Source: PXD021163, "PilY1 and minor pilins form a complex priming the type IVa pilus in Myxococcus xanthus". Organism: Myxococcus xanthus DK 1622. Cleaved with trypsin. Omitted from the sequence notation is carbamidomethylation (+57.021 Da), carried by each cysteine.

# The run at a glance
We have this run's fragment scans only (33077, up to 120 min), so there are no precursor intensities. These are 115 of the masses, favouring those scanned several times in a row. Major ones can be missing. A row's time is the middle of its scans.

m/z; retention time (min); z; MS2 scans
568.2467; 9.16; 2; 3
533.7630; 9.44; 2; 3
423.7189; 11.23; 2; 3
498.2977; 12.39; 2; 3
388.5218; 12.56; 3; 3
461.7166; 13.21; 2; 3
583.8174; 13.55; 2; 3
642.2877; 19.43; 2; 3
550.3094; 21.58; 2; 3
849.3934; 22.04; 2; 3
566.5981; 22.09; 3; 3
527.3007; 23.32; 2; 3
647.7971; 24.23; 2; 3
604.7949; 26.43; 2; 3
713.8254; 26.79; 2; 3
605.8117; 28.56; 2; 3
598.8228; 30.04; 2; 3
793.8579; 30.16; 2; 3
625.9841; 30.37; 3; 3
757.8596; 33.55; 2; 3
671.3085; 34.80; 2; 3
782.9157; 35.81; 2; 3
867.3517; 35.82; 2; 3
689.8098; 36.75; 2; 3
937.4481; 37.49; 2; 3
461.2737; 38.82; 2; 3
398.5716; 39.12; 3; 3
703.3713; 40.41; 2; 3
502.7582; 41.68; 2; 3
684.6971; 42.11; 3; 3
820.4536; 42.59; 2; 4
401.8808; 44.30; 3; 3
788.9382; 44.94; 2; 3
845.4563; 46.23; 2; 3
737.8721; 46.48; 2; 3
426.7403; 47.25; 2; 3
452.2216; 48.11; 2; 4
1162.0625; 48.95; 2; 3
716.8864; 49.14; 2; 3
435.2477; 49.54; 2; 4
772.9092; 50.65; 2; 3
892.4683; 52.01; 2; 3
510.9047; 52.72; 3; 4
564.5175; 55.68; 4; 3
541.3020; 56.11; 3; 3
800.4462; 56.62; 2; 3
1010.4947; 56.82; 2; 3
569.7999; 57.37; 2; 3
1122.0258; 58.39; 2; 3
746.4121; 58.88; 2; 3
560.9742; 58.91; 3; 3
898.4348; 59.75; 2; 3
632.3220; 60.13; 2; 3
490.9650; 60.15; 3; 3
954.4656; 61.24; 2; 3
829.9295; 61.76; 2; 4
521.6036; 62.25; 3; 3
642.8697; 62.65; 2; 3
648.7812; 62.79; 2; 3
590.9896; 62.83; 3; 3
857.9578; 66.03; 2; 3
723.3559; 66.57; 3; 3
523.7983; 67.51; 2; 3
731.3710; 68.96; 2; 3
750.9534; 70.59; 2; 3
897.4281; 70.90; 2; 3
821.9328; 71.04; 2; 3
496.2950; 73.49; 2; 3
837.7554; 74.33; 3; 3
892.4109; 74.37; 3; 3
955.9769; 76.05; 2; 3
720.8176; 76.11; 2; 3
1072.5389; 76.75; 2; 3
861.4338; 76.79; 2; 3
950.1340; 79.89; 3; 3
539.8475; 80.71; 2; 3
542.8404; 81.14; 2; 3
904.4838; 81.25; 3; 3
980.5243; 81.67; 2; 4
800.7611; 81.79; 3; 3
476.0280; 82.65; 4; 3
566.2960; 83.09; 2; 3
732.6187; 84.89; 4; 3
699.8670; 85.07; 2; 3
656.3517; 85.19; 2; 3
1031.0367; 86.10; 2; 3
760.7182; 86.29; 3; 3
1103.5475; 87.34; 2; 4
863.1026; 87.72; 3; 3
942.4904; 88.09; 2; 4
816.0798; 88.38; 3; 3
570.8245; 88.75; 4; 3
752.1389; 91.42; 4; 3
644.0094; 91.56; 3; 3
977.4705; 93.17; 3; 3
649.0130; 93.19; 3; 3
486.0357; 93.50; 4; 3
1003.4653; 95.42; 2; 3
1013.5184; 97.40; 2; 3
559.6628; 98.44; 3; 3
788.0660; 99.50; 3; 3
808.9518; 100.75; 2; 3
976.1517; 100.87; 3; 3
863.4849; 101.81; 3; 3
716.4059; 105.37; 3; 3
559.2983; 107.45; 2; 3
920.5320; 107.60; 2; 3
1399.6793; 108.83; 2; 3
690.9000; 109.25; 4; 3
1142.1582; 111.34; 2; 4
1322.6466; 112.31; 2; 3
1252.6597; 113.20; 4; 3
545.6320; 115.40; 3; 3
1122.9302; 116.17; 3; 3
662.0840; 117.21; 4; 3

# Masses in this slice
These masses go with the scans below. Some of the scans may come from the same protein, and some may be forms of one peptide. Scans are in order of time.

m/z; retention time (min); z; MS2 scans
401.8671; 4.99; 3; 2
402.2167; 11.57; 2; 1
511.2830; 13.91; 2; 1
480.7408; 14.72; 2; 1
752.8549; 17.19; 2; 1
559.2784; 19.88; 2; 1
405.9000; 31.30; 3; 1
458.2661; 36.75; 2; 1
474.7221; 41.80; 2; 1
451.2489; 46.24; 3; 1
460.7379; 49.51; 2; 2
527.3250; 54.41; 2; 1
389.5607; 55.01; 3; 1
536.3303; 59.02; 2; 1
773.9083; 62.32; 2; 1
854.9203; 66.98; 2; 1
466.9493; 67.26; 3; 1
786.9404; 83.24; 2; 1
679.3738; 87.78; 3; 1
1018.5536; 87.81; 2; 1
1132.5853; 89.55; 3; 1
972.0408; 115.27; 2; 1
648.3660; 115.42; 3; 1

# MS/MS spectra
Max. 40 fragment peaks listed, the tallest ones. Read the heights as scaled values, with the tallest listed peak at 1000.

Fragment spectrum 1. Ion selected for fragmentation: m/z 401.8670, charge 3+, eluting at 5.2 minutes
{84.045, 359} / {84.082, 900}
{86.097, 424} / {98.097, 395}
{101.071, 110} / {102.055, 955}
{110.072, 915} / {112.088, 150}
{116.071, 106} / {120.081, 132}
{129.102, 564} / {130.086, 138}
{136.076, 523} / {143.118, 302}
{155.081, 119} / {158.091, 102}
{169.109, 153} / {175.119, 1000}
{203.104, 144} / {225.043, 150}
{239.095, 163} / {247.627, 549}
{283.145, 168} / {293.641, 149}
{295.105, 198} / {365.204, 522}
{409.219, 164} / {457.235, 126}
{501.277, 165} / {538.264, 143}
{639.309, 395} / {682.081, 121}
Peak annotations: 175.119 y1; 409.219 y3; 538.264 y4; 639.309 y5; 365.204 b3; 247.627 b4(2+); 283.145 b5(2+); 158.091 y1-NH3; 84.045 immonium E-H2O; 102.055 immonium E; 110.072 immonium H; 112.088 immonium R-NH3; 136.076 immonium Y
Top candidate: RAHEATEYAR
Estimated confidence: near certain
Source protein: Thioredoxin domain protein (MXAN_6602, Q1CY02)

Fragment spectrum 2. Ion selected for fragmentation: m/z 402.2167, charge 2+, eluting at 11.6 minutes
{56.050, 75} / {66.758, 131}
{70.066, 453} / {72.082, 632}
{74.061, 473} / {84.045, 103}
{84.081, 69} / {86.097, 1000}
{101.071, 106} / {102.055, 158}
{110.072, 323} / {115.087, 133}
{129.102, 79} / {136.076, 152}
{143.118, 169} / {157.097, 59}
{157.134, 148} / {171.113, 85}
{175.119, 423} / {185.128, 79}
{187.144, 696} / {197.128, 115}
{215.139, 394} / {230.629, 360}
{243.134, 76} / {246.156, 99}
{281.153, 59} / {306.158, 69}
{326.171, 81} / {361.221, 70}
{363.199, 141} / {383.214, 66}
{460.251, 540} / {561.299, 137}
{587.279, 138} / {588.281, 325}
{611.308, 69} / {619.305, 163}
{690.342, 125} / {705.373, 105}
Peak annotations: 175.119 y1; 363.199 y3; 460.251 y4; 230.629 y4(2+); 561.299 y5; 281.153 y5(2+); 243.134 b2; 326.171 b3-H2O; 611.308 b6-H2O; 102.055 a1; 215.139 a2; 70.066 immonium P; 74.061 immonium T; 84.045 immonium E-H2O; 86.097 immonium L/I
Top candidate: ELTPSTR
Estimated confidence: toss-up
Source protein: Thioredoxin domain protein (MXAN_6602, Q1CY02), if the peptide is right

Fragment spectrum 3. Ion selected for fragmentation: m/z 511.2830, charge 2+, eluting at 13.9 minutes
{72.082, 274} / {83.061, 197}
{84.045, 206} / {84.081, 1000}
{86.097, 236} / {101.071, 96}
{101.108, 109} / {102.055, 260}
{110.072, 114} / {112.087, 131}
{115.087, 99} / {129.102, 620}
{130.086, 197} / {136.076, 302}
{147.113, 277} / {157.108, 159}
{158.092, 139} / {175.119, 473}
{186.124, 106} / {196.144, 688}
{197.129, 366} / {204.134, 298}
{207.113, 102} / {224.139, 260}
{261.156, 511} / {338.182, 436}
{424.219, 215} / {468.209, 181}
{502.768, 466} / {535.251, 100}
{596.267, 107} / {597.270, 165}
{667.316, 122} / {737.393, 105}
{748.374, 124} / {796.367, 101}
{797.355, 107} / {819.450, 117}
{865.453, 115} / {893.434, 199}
Peak annotations: 175.119 y1; 737.393 y7; 865.453 y8; 748.374 b7; 157.108 y1-H2O; 158.092 y1-NH3; 502.768 parent-NH3(2+); 72.082 immonium V; 84.045 immonium Q-NH3; 101.071 immonium Q; 112.087 immonium R-NH3
Top candidate: RQTFGASVR
Estimated confidence: near certain
Source protein: Transporter (MXAN_6785, Q1CXH1)

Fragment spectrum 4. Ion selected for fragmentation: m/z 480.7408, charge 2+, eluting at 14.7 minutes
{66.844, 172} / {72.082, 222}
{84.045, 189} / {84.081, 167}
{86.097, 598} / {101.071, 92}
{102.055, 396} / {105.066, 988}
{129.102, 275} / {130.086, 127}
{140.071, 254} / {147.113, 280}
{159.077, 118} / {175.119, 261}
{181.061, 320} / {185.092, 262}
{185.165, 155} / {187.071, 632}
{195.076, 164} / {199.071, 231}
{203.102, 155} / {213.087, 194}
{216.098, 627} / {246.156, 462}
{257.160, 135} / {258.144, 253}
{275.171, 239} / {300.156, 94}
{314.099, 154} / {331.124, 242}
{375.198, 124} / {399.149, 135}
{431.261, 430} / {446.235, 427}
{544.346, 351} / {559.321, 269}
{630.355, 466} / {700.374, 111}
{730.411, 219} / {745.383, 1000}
Peak annotations: 175.119 y1; 246.156 y2; 375.198 y3; 446.235 y4; 559.321 y5; 630.355 y6; 745.383 y7; 216.098 b2; 331.124 b3; 199.071 b2-NH3; 314.099 b3-NH3; 159.077 int DA-CO; 187.071 int DA; 300.156 int DAL; 84.045 immonium E-H2O; 86.097 immonium L/I; 101.071 immonium Q; 102.055 immonium E
Top candidate: SQDALAEAR
Estimated confidence: very likely

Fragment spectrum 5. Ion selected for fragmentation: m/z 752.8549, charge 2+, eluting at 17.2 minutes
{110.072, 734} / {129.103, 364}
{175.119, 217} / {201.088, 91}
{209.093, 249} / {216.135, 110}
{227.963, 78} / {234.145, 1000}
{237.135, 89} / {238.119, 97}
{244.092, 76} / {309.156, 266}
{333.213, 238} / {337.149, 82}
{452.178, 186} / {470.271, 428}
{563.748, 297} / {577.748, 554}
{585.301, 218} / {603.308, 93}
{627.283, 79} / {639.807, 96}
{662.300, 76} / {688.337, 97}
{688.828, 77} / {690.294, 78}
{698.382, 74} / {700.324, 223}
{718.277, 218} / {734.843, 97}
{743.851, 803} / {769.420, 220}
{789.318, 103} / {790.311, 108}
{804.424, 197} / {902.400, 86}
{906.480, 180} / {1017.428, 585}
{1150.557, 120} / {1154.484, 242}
Peak annotations: 234.145 y2; 333.213 y3; 470.271 y4; 585.301 y5; 698.382 y6; 769.420 y7; 906.480 y8; 1150.557 y10; 639.807 y12(2+); 688.337 y13(2+); 129.103 y1-H2O; 216.135 y2-H2O; 209.093 b2-H2O; 337.149 b4-H2O; 452.178 b5-H2O; 718.277 b7-H2O; 789.318 b8-H2O; 902.400 b9-H2O; 1017.428 b10-H2O; 1154.484 b11-H2O; 577.748 b11-H2O(2+); 627.283 b12-H2O(2+); 743.851 parent-H2O(2+); 237.135 int HV; 244.092 int GAD; 110.072 immonium H
Top candidate: EPGADEHALDHVSK
Estimated confidence: near certain
Source protein: Transporter (MXAN_6785, Q1CXH1)

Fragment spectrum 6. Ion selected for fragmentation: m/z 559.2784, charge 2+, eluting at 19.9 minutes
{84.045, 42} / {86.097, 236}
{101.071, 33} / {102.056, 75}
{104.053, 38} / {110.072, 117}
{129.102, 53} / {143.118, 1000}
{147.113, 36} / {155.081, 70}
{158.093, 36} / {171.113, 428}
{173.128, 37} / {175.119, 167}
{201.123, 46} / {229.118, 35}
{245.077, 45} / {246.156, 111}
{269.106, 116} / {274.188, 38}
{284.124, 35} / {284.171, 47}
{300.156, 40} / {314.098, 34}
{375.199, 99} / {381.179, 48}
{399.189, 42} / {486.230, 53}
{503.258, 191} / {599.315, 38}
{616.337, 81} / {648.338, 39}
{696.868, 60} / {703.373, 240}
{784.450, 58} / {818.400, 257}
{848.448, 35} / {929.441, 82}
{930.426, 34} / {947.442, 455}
Peak annotations: 175.119 y1; 246.156 y2; 375.199 y3; 503.258 y4; 616.337 y5; 703.373 y6; 818.400 y7; 947.442 y8; 171.113 b2; 300.156 b3; 158.093 y1-NH3; 486.230 y4-NH3; 599.315 y5-NH3; 143.118 a2; 173.128 int SI-CO; 201.123 int SI; 229.118 int VE; 245.077 int ED; 84.045 immonium E-H2O; 86.097 immonium L/I; 101.071 immonium Q; 102.056 immonium E
Top candidate: AVEDSIQEAR
Estimated confidence: near certain
Source protein: Thioredoxin domain protein (MXAN_6602, Q1CY02)

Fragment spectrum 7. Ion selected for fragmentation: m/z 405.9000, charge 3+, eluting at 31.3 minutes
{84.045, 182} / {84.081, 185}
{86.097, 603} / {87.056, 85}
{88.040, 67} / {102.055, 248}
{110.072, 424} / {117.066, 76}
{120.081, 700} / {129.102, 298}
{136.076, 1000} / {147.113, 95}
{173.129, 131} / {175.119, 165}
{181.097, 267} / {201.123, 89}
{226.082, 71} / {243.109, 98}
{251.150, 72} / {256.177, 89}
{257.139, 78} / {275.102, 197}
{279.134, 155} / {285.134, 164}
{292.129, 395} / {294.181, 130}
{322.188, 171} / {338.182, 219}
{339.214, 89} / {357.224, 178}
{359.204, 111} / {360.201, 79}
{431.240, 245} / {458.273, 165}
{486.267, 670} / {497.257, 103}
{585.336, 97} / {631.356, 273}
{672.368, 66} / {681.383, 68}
Peak annotations: 147.113 y1; 294.181 y2; 431.240 y3; 631.356 y5; 256.177 b2; 357.224 b3; 486.267 b4; 585.336 b5; 672.368 b6; 129.102 y1-H2O; 120.081 b2-NH3(2+); 339.214 b3-H2O; 458.273 a4; 173.129 int VT-CO; 201.123 int VT; 251.150 int IH; 257.139 int HF-CO; 285.134 int HF; 338.182 int SIH; 84.045 immonium E-H2O; 84.081 immonium K-NH3; 86.097 immonium L/I; 102.055 immonium E; 110.072 immonium H
Top candidate: RVTEVSIHFK
Estimated confidence: near certain
Source protein: Glucose-6-phosphate 1-dehydrogenase (zwf, Q1DDQ9)

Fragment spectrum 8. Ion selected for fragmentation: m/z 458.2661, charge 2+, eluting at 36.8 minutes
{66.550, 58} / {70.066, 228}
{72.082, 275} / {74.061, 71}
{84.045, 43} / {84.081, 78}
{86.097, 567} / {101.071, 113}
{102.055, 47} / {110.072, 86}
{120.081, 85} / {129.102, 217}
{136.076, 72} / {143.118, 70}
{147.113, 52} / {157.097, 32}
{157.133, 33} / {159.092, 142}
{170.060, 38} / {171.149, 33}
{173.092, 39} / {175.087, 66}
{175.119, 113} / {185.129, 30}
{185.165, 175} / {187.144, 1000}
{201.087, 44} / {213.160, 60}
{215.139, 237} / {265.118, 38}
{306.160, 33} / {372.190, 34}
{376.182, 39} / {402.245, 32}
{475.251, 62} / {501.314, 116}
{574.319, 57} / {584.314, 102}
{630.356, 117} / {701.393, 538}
Peak annotations: 175.119 y1; 402.245 y3; 501.314 y4; 630.356 y5; 701.393 y6; 215.139 b2; 74.061 a1; 187.144 a2; 157.133 int LA-CO; 173.092 int AE-CO; 185.129 int LA; 201.087 int AE; 72.082 immonium V; 84.045 immonium E-H2O; 86.097 immonium L/I; 102.055 immonium E
Top candidate: TLAEVNLR
Estimated confidence: near certain
Source protein: Transporter (MXAN_6785, Q1CXH1)

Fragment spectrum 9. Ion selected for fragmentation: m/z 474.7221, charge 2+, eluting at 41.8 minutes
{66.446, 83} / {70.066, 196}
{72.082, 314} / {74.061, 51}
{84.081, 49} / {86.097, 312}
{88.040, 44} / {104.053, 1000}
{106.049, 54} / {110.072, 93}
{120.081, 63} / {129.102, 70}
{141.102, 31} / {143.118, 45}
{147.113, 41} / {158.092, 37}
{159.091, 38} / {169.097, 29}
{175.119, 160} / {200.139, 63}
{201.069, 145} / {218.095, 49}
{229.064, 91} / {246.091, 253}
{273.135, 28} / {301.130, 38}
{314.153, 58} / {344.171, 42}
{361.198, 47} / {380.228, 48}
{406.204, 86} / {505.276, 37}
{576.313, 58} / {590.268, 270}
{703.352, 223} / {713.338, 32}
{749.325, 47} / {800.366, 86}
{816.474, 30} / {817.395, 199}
Peak annotations: 175.119 y1; 361.198 y2; 590.268 y4; 703.352 y5; 817.395 y6; 246.091 b2; 158.092 y1-NH3; 344.171 y2-NH3; 800.366 y6-NH3; 229.064 b2-NH3; 218.095 a2; 86.097 immonium L/I; 88.040 immonium D; 104.053 immonium M; 159.091 immonium W
Top candidate: MNIDNWR
Estimated confidence: near certain
Source protein: Glucose-6-phosphate 1-dehydrogenase (zwf, Q1DDQ9)
Likely also present: HYYDIGVAVSGSR, 3+, precursor 475.24. Ions: 301.130 b2; 406.204 y4; 505.276 y5; 576.313 y6; 749.325 b6

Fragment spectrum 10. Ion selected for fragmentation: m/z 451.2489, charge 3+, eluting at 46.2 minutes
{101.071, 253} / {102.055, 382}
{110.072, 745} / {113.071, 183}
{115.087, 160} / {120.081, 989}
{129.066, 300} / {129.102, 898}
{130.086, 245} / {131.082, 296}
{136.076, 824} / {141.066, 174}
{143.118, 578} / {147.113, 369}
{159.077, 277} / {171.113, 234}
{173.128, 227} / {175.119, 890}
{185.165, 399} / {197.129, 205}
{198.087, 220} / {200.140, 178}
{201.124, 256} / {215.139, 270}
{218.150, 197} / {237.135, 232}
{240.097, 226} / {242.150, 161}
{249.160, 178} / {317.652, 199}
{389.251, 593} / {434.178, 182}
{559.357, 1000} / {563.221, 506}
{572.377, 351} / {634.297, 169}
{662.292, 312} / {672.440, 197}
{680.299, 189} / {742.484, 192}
Peak annotations: 175.119 y1; 389.251 y3; 559.357 y5; 672.440 y6; 680.299 b6; 240.097 b2-H2O; 434.178 b4-H2O; 563.221 b5-H2O; 662.292 b6-H2O; 102.055 a1; 101.071 immonium Q; 110.072 immonium H
Top candidate: EQGHEVIGITLR
Estimated confidence: very likely
Source protein: tRNA-specific 2-thiouridylase MnmA (mnmA, Q1D6N0)

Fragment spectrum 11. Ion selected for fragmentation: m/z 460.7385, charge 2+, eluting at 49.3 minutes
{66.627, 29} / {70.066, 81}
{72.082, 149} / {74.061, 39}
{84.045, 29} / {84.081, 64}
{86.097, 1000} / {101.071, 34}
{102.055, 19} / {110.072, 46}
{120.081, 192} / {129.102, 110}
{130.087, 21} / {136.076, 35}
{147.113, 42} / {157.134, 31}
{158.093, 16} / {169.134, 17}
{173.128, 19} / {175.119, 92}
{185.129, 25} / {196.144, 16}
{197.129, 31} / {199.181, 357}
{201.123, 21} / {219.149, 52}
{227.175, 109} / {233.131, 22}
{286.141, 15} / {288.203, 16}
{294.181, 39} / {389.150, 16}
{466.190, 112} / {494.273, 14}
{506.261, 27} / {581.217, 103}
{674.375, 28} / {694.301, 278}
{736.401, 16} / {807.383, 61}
Peak annotations: 175.119 y1; 466.190 y3; 581.217 y4; 694.301 y5; 807.383 y6; 227.175 b2; 158.093 y1-NH3; 199.181 a2; 389.150 int LDC; 86.097 immonium L/I
Top candidate: LLLDCMR
Estimated confidence: near certain
Source protein: Glucose-6-phosphate 1-dehydrogenase (zwf, Q1DDQ9)

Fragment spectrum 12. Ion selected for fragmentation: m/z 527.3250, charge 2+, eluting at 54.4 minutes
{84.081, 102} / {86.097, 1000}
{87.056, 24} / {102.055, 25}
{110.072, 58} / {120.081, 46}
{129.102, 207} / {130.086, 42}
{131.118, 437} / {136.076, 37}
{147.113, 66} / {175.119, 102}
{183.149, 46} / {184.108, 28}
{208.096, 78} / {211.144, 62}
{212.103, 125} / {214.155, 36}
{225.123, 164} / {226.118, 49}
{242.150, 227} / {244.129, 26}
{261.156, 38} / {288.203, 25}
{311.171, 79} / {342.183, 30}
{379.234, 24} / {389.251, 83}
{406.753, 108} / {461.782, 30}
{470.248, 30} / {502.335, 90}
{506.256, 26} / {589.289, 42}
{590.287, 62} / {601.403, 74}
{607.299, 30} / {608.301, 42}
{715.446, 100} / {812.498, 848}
Peak annotations: 175.119 y1; 288.203 y2; 389.251 y3; 502.335 y4; 601.403 y5; 715.446 y6; 812.498 y7; 406.753 y7(2+); 242.150 b2; 461.782 y8-H2O(2+); 225.123 b2-NH3; 214.155 a2; 184.108 int PN-CO; 212.103 int PN; 226.118 int QP; 311.171 int PNV; 86.097 immonium L/I; 87.056 immonium N
Top candidate: LQPNVLTLR
Estimated confidence: near certain
Source protein: Glucose-6-phosphate 1-dehydrogenase (zwf, Q1DDQ9)

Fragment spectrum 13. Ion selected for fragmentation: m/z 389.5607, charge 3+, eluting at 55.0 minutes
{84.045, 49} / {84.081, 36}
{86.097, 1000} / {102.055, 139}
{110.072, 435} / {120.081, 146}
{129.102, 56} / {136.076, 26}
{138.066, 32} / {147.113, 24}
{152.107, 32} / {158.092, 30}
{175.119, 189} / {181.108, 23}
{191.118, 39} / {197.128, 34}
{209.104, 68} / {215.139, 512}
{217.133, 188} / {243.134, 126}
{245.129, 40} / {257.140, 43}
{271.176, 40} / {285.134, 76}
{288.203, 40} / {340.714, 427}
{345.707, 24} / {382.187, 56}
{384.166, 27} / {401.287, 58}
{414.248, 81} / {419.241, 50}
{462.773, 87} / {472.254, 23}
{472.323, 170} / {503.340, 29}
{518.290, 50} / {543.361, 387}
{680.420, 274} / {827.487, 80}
Peak annotations: 175.119 y1; 288.203 y2; 401.287 y3; 472.323 y4; 543.361 y5; 680.420 y6; 340.714 y6(2+); 827.487 y7; 414.248 y7(2+); 462.773 y8(2+); 243.134 b2; 158.092 y1-NH3; 271.176 y2-NH3; 518.290 y9-H2O(2+); 215.139 a2; 181.108 int HA-CO; 209.104 int HA; 217.133 int PF-CO; 245.129 int PF; 257.140 int FH-CO; 285.134 int FH; 382.187 int PFH; 84.045 immonium E-H2O; 86.097 immonium L/I; 102.055 immonium E; 110.072 immonium H; 120.081 immonium F
Top candidate: LEPFHAALLR
Estimated confidence: near certain
Source protein: Thioredoxin domain protein (MXAN_6602, Q1CY02)

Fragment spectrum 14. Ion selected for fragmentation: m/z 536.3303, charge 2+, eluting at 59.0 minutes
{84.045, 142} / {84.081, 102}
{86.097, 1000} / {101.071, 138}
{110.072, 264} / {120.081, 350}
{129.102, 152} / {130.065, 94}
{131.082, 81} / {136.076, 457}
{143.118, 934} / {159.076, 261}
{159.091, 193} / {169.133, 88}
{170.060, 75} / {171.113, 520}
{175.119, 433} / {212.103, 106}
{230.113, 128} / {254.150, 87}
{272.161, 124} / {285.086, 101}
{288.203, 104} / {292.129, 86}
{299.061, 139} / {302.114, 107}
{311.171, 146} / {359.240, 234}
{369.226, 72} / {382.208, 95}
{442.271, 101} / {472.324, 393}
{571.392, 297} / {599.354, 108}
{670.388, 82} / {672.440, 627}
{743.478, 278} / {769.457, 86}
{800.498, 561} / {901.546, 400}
Peak annotations: 175.119 y1; 288.203 y2; 359.240 y3; 472.324 y4; 571.392 y5; 672.440 y6; 743.478 y7; 800.498 y8; 901.546 y9; 171.113 b2; 272.161 b3; 442.271 y9-H2O(2+); 254.150 b3-H2O; 311.171 b4-H2O; 382.208 b5-H2O; 143.118 a2; 131.082 int TG-CO; 159.076 int TG; 212.103 int TGA-H2O; 230.113 int TGA; 86.097 immonium L/I
Top candidate: GLTGATVLAIR
Estimated confidence: near certain
Source protein: Transporter (MXAN_6785, Q1CXH1)

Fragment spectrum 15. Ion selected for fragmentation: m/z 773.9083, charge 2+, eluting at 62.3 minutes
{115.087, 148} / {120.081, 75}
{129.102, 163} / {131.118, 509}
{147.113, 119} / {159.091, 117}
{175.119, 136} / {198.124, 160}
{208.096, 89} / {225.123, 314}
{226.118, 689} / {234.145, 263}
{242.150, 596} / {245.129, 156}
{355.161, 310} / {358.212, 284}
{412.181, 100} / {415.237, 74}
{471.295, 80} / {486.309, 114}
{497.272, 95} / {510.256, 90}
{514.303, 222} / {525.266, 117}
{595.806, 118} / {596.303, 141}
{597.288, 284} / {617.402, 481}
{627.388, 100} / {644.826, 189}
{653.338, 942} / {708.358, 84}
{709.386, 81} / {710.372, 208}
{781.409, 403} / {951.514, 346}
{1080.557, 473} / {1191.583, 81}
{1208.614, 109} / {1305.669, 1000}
Peak annotations: 147.113 y1; 234.145 y2; 510.256 y4; 597.288 y5; 710.372 y6; 781.409 y7; 951.514 y9; 1080.557 y10; 1208.614 y11; 1305.669 y12; 242.150 b2; 596.303 b5; 129.102 y1-H2O; 1191.583 y11-NH3; 595.806 y11-H2O(2+); 644.826 y12-NH3(2+); 708.358 y13-H2O(2+); 225.123 b2-NH3; 198.124 int QP-CO; 226.118 int QP; 355.161 int PQE; 412.181 int PQEG; 525.266 int PQEGI; 120.081 immonium F
Top candidate: IQPQEGIALSFESK
Estimated confidence: near certain
Source protein: Glucose-6-phosphate 1-dehydrogenase (zwf, Q1DDQ9)

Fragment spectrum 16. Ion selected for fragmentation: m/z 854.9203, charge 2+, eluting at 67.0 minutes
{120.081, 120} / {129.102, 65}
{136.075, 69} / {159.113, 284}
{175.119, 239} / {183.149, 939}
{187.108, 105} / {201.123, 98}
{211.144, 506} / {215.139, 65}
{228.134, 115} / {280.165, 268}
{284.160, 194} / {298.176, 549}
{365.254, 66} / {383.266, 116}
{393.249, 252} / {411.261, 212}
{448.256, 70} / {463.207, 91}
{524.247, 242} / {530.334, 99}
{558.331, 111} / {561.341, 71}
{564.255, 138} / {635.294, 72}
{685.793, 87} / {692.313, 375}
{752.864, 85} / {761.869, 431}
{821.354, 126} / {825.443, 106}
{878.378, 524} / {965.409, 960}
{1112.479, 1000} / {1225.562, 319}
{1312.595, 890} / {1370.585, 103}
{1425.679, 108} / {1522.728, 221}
Peak annotations: 175.119 y1; 463.207 y3; 564.255 y4; 635.294 y5; 692.313 y6; 821.354 y7; 878.378 y8; 965.409 y9; 1112.479 y10; 1225.562 y11; 1312.595 y12; 1425.679 y13; 1522.728 y14; 761.869 y14(2+); 187.108 b2; 284.160 b3; 752.864 y14-H2O(2+); 159.113 a2; 183.149 int PI-CO; 201.123 int IS; 211.144 int PI; 280.165 int PIS-H2O; 298.176 int PIS; 411.261 int PISL; 558.331 int PISLF; 120.081 immonium F
Top candidate: SVPISLFSGEGATCQR
Estimated confidence: near certain
Source protein: Glucose-6-phosphate 1-dehydrogenase (zwf, Q1DDQ9)

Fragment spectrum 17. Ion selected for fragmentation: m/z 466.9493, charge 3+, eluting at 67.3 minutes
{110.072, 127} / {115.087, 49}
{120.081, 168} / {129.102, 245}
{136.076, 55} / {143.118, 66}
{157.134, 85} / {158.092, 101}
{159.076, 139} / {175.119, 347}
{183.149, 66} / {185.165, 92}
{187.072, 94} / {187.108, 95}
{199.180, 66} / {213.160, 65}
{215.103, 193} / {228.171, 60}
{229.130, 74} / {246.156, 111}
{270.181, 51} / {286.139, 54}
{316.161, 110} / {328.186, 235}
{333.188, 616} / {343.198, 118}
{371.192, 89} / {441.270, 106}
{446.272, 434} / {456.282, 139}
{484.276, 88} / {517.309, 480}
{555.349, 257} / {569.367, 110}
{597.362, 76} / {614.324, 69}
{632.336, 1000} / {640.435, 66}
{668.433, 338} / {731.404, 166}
Peak annotations: 175.119 y1; 246.156 y2; 333.188 y3; 446.272 y4; 517.309 y5; 632.336 y6; 731.404 y7; 228.171 b2; 343.198 b3; 555.349 b5; 668.433 b6; 158.092 y1-NH3; 229.130 y2-NH3; 316.161 y3-NH3; 614.324 y6-H2O; 640.435 a6; 159.076 int SA; 185.165 int VL-CO; 187.072 int DA; 187.108 int DV-CO; 213.160 int VL; 215.103 int DV; 286.139 int VDA; 328.186 int DVL; 441.270 int DVLL; 456.282 int KDVL
Top candidate: VKDVLLVDALSAR
Estimated confidence: near certain
Source protein: Flagellar motor switch protein FliM (MXAN_2445, Q1D9K8)

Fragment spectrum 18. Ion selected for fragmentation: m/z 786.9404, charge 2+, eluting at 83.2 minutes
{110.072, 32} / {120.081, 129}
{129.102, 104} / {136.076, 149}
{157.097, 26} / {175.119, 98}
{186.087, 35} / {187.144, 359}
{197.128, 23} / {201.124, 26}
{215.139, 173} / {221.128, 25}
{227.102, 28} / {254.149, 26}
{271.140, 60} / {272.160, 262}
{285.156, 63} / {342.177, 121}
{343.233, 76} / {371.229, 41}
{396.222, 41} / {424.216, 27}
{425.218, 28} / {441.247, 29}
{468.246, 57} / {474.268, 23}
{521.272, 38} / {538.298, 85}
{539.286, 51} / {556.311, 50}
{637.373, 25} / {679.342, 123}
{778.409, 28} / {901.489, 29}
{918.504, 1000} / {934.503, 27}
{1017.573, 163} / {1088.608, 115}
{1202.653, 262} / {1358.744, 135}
Peak annotations: 175.119 y1; 474.268 y4; 918.504 y8; 1017.573 y9; 1088.608 y10; 1202.653 y11; 1358.744 y13; 215.139 b2; 272.160 b3; 371.229 b4; 556.311 b6; 197.128 b2-H2O; 254.149 b3-H2O; 468.246 b5-NH3; 538.298 b6-H2O; 539.286 b6-NH3; 637.373 b7-H2O; 187.144 a2; 343.233 a4; 129.102 int GV-CO; 157.097 int GV; 186.087 int NA; 271.140 int GVN; 285.156 int VNA; 342.177 int GVNA; 120.081 immonium F
Top candidate: TIGVNAVPTFVLGER
Estimated confidence: near certain
Source protein: Thioredoxin domain protein (MXAN_6602, Q1CY02)

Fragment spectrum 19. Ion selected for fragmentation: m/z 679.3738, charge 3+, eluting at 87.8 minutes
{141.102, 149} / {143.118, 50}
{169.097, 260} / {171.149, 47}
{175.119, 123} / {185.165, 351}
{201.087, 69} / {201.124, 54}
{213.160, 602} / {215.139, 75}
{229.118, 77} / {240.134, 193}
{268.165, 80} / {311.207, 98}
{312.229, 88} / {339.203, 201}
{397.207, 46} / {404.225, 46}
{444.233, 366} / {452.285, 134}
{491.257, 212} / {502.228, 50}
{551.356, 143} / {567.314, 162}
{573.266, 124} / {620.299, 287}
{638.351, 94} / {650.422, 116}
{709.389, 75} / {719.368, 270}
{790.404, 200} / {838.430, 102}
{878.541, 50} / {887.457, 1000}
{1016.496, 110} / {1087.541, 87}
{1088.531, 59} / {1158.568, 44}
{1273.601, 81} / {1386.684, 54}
Peak annotations: 175.119 y1; 404.225 y3; 491.257 y4; 620.299 y5; 719.368 y6; 790.404 y7; 887.457 y8; 444.233 y8(2+); 1016.496 y9; 1087.541 y10; 1158.568 y11; 1273.601 y12; 1386.684 y13; 213.160 b2; 312.229 b3; 551.356 b6; 650.422 b7; 878.541 b9; 185.165 a2; 141.102 int PA-CO; 169.097 int PA; 201.087 int AE; 201.124 int LD-CO; 229.118 int LD; 240.134 int PAA; 268.165 int VPA; 339.203 int VPAA; 397.207 int EPAV; 452.285 int PAAVL; 567.314 int PAAVLD
Top candidate: LVVPAAVLDAAEPAVESTQR
Estimated confidence: near certain
Source protein: Flagellar motor switch protein FliM (MXAN_2445, Q1D9K8)

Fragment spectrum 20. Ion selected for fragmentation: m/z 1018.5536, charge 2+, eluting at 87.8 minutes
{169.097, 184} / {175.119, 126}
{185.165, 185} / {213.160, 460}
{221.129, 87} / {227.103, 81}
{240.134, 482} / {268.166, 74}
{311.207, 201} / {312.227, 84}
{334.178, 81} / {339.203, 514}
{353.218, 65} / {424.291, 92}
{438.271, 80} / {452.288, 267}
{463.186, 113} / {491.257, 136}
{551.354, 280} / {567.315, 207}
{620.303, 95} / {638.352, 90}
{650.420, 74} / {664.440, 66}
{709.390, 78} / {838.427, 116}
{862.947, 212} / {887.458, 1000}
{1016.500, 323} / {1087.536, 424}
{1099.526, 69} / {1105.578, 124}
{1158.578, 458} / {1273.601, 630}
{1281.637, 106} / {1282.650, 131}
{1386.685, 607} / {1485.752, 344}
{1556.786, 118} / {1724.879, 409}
The same neutral mass as scan 19, in a different charge state and at about the same time. The peaks in common include that scan's y4, y5, y8, y9, y10, y11, y12 and y13.
Peak annotations: 175.119 y1; 491.257 y4; 620.303 y5; 887.458 y8; 1016.500 y9; 1087.536 y10; 1158.578 y11; 1273.601 y12; 1386.685 y13; 1485.752 y14; 1556.786 y15; 1724.879 y17; 862.947 y17(2+); 213.160 b2; 312.227 b3; 551.354 b6; 650.420 b7; 185.165 a2; 169.097 int PA; 227.103 int EP; 240.134 int PAA; 268.166 int VPA; 339.203 int VPAA; 452.288 int PAAVL; 567.315 int PAAVLD
Top candidate: LVVPAAVLDAAEPAVESTQR
Estimated confidence: near certain
Source protein: Flagellar motor switch protein FliM (MXAN_2445, Q1D9K8)

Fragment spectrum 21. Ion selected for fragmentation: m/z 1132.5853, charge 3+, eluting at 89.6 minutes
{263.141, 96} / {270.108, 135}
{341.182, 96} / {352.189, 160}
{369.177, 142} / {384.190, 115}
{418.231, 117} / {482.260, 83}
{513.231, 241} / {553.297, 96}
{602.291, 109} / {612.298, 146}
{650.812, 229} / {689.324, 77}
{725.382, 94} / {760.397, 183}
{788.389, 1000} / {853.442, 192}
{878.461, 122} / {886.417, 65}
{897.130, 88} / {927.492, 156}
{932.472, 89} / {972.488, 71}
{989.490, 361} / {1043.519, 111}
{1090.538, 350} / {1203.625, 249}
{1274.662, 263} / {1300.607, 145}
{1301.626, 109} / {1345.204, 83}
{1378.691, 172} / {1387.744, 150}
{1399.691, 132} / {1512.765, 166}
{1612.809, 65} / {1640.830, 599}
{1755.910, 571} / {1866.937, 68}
Peak annotations: 418.231 y4; 352.189 y7(2+); 932.472 y9; 989.490 y10; 1090.538 y11; 1203.625 y12; 1274.662 y13; 1387.744 y14; 1755.910 y18; 878.461 y18(2+); 602.291 b6; 689.324 b7; 788.389 b8; 972.488 b10; 1043.519 b11; 1300.607 b13; 650.812 b13(2+); 1399.691 b14; 1512.765 b15; 1640.830 b16; 1866.937 y19-NH3; 1345.204 y27-H2O(2+); 760.397 a8; 270.108 int PGD; 369.177 int PGDV; 384.190 int PSAQ; 482.260 int PGDVL; 513.231 int PSAQE; 553.297 int PGDVLA; 612.298 int PSAQEV
Top candidate: RGDSSVSVPSAQEVLQPGDVLALTGTQDAVEAAK
Estimated confidence: near certain
Source protein: Transporter (MXAN_6785, Q1CXH1)

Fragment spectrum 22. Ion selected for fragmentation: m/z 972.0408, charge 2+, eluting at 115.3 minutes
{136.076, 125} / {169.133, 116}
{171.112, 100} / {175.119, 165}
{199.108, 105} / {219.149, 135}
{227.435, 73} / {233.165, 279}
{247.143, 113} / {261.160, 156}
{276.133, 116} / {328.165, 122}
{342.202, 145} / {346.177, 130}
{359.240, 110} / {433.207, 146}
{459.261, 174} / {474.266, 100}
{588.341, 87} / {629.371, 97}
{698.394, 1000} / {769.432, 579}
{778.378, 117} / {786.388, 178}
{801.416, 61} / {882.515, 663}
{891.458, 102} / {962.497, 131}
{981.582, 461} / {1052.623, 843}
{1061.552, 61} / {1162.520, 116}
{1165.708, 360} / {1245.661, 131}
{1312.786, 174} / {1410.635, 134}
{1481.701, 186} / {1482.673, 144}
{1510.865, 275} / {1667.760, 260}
Peak annotations: 175.119 y1; 698.394 y7; 769.432 y8; 882.515 y9; 981.582 y10; 1052.623 y11; 1165.708 y12; 1312.786 y13; 1510.865 y15; 261.160 b2; 433.207 b4; 778.378 b7; 891.458 b8; 962.497 b9; 233.165 a2; 171.112 int LG; 199.108 int PT; 328.165 int PTF-H2O; 346.177 int PTF; 459.261 int PTFL
Top candidate: FLGDPTFLAVLAPGALQGR
Estimated confidence: near certain
Source protein: Flagellar motor switch protein FliM (MXAN_2445, Q1D9K8)

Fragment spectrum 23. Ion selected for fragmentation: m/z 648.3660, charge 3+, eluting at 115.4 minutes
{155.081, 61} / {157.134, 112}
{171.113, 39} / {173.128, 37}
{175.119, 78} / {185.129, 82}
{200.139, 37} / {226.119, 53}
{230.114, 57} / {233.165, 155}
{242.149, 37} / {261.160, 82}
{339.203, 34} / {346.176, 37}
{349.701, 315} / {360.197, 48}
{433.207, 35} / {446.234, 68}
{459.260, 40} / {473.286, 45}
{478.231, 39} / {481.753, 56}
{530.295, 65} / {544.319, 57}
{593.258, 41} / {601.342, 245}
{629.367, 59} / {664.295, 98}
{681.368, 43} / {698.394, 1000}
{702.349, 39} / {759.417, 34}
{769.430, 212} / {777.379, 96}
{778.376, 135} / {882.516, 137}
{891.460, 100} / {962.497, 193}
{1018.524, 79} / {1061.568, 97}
Same neutral mass as scan 22, at another charge and at about the same time. Shared peaks include that scan's b4, b7, b8, b9, y1, y7, y8 and y9.
Peak annotations: 175.119 y1; 360.197 y3; 473.286 y4; 544.319 y5; 601.342 y6; 698.394 y7; 349.701 y7(2+); 769.430 y8; 882.516 y9; 261.160 b2; 433.207 b4; 778.376 b7; 891.460 b8; 962.497 b9; 1061.568 b10; 681.368 y7-NH3; 233.165 a2; 155.081 int PG; 157.134 int LA-CO; 171.113 int LG; 185.129 int LA; 226.119 int APG; 242.149 int LQ; 339.203 int LAPG; 346.176 int PTF; 459.260 int PTFL; 530.295 int PTFLA; 629.367 int PTFLAV
Top candidate: FLGDPTFLAVLAPGALQGR
Estimated confidence: near certain
Source protein: Flagellar motor switch protein FliM (MXAN_2445, Q1D9K8)

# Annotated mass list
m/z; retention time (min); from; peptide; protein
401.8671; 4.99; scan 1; RAHEATEYAR; Thioredoxin domain protein (Q1CY02)
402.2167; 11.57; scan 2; ELTPSTR (only a guess); Thioredoxin domain protein (Q1CY02), if the peptide is right
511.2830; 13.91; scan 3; RQTFGASVR; Transporter (Q1CXH1)
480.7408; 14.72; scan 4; SQDALAEAR; -
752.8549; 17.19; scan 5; EPGADEHALDHVSK; Transporter (Q1CXH1)
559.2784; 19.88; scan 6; AVEDSIQEAR; Thioredoxin domain protein (Q1CY02)
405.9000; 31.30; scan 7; RVTEVSIHFK; zwf
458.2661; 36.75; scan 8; TLAEVNLR; Transporter (Q1CXH1)
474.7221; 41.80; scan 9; MNIDNWR; zwf
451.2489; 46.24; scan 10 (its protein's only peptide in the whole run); EQGHEVIGITLR; mnmA (rests on one peptide)
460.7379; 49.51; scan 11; LLLDCMR; zwf
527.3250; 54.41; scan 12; LQPNVLTLR; zwf
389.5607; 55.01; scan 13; LEPFHAALLR; Thioredoxin domain protein (Q1CY02)
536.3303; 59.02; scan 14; GLTGATVLAIR; Transporter (Q1CXH1)
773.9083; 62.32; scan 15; IQPQEGIALSFESK; zwf
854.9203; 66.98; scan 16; SVPISLFSGEGATCQR; zwf
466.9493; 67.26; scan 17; VKDVLLVDALSAR; Flagellar motor switch protein FliM (Q1D9K8)
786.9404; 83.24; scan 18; TIGVNAVPTFVLGER; Thioredoxin domain protein (Q1CY02)
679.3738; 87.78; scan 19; LVVPAAVLDAAEPAVESTQR; Flagellar motor switch protein FliM (Q1D9K8)
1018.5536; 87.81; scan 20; LVVPAAVLDAAEPAVESTQR; Flagellar motor switch protein FliM (Q1D9K8)
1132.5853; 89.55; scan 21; RGDSSVSVPSAQEVLQPGDVLALTGTQDAVEAAK; Transporter (Q1CXH1)
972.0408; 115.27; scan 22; FLGDPTFLAVLAPGALQGR; Flagellar motor switch protein FliM (Q1D9K8)
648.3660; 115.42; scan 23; FLGDPTFLAVLAPGALQGR; Flagellar motor switch protein FliM (Q1D9K8)

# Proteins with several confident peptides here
- Scans 1, 6, 13 and 18: 4 peptides of Thioredoxin domain protein (MXAN_6602, Q1CY02). These scans cover residues 103-112, 117-126 and 167-191 of its 218 residues. Scan 2 may belong here too.
- Scans 3, 5, 8, 14 and 21: 5 peptides of Transporter (MXAN_6785, Q1CXH1). These scans cover residues 414-422, 591-604 and 627-679 of its 699 residues.
- Scans 7, 9, 11, 12, 15 and 16: 6 peptides of Glucose-6-phosphate 1-dehydrogenase (zwf, Q1DDQ9). These scans cover residues 344-350, 367-415 and 447-453 of its 514 residues.
- Scans 17, 19, 20, 22 and 23: 3 peptides of Flagellar motor switch protein FliM (MXAN_2445, Q1D9K8). These scans cover residues 114-132, 232-251 and 292-304 of its 467 residues.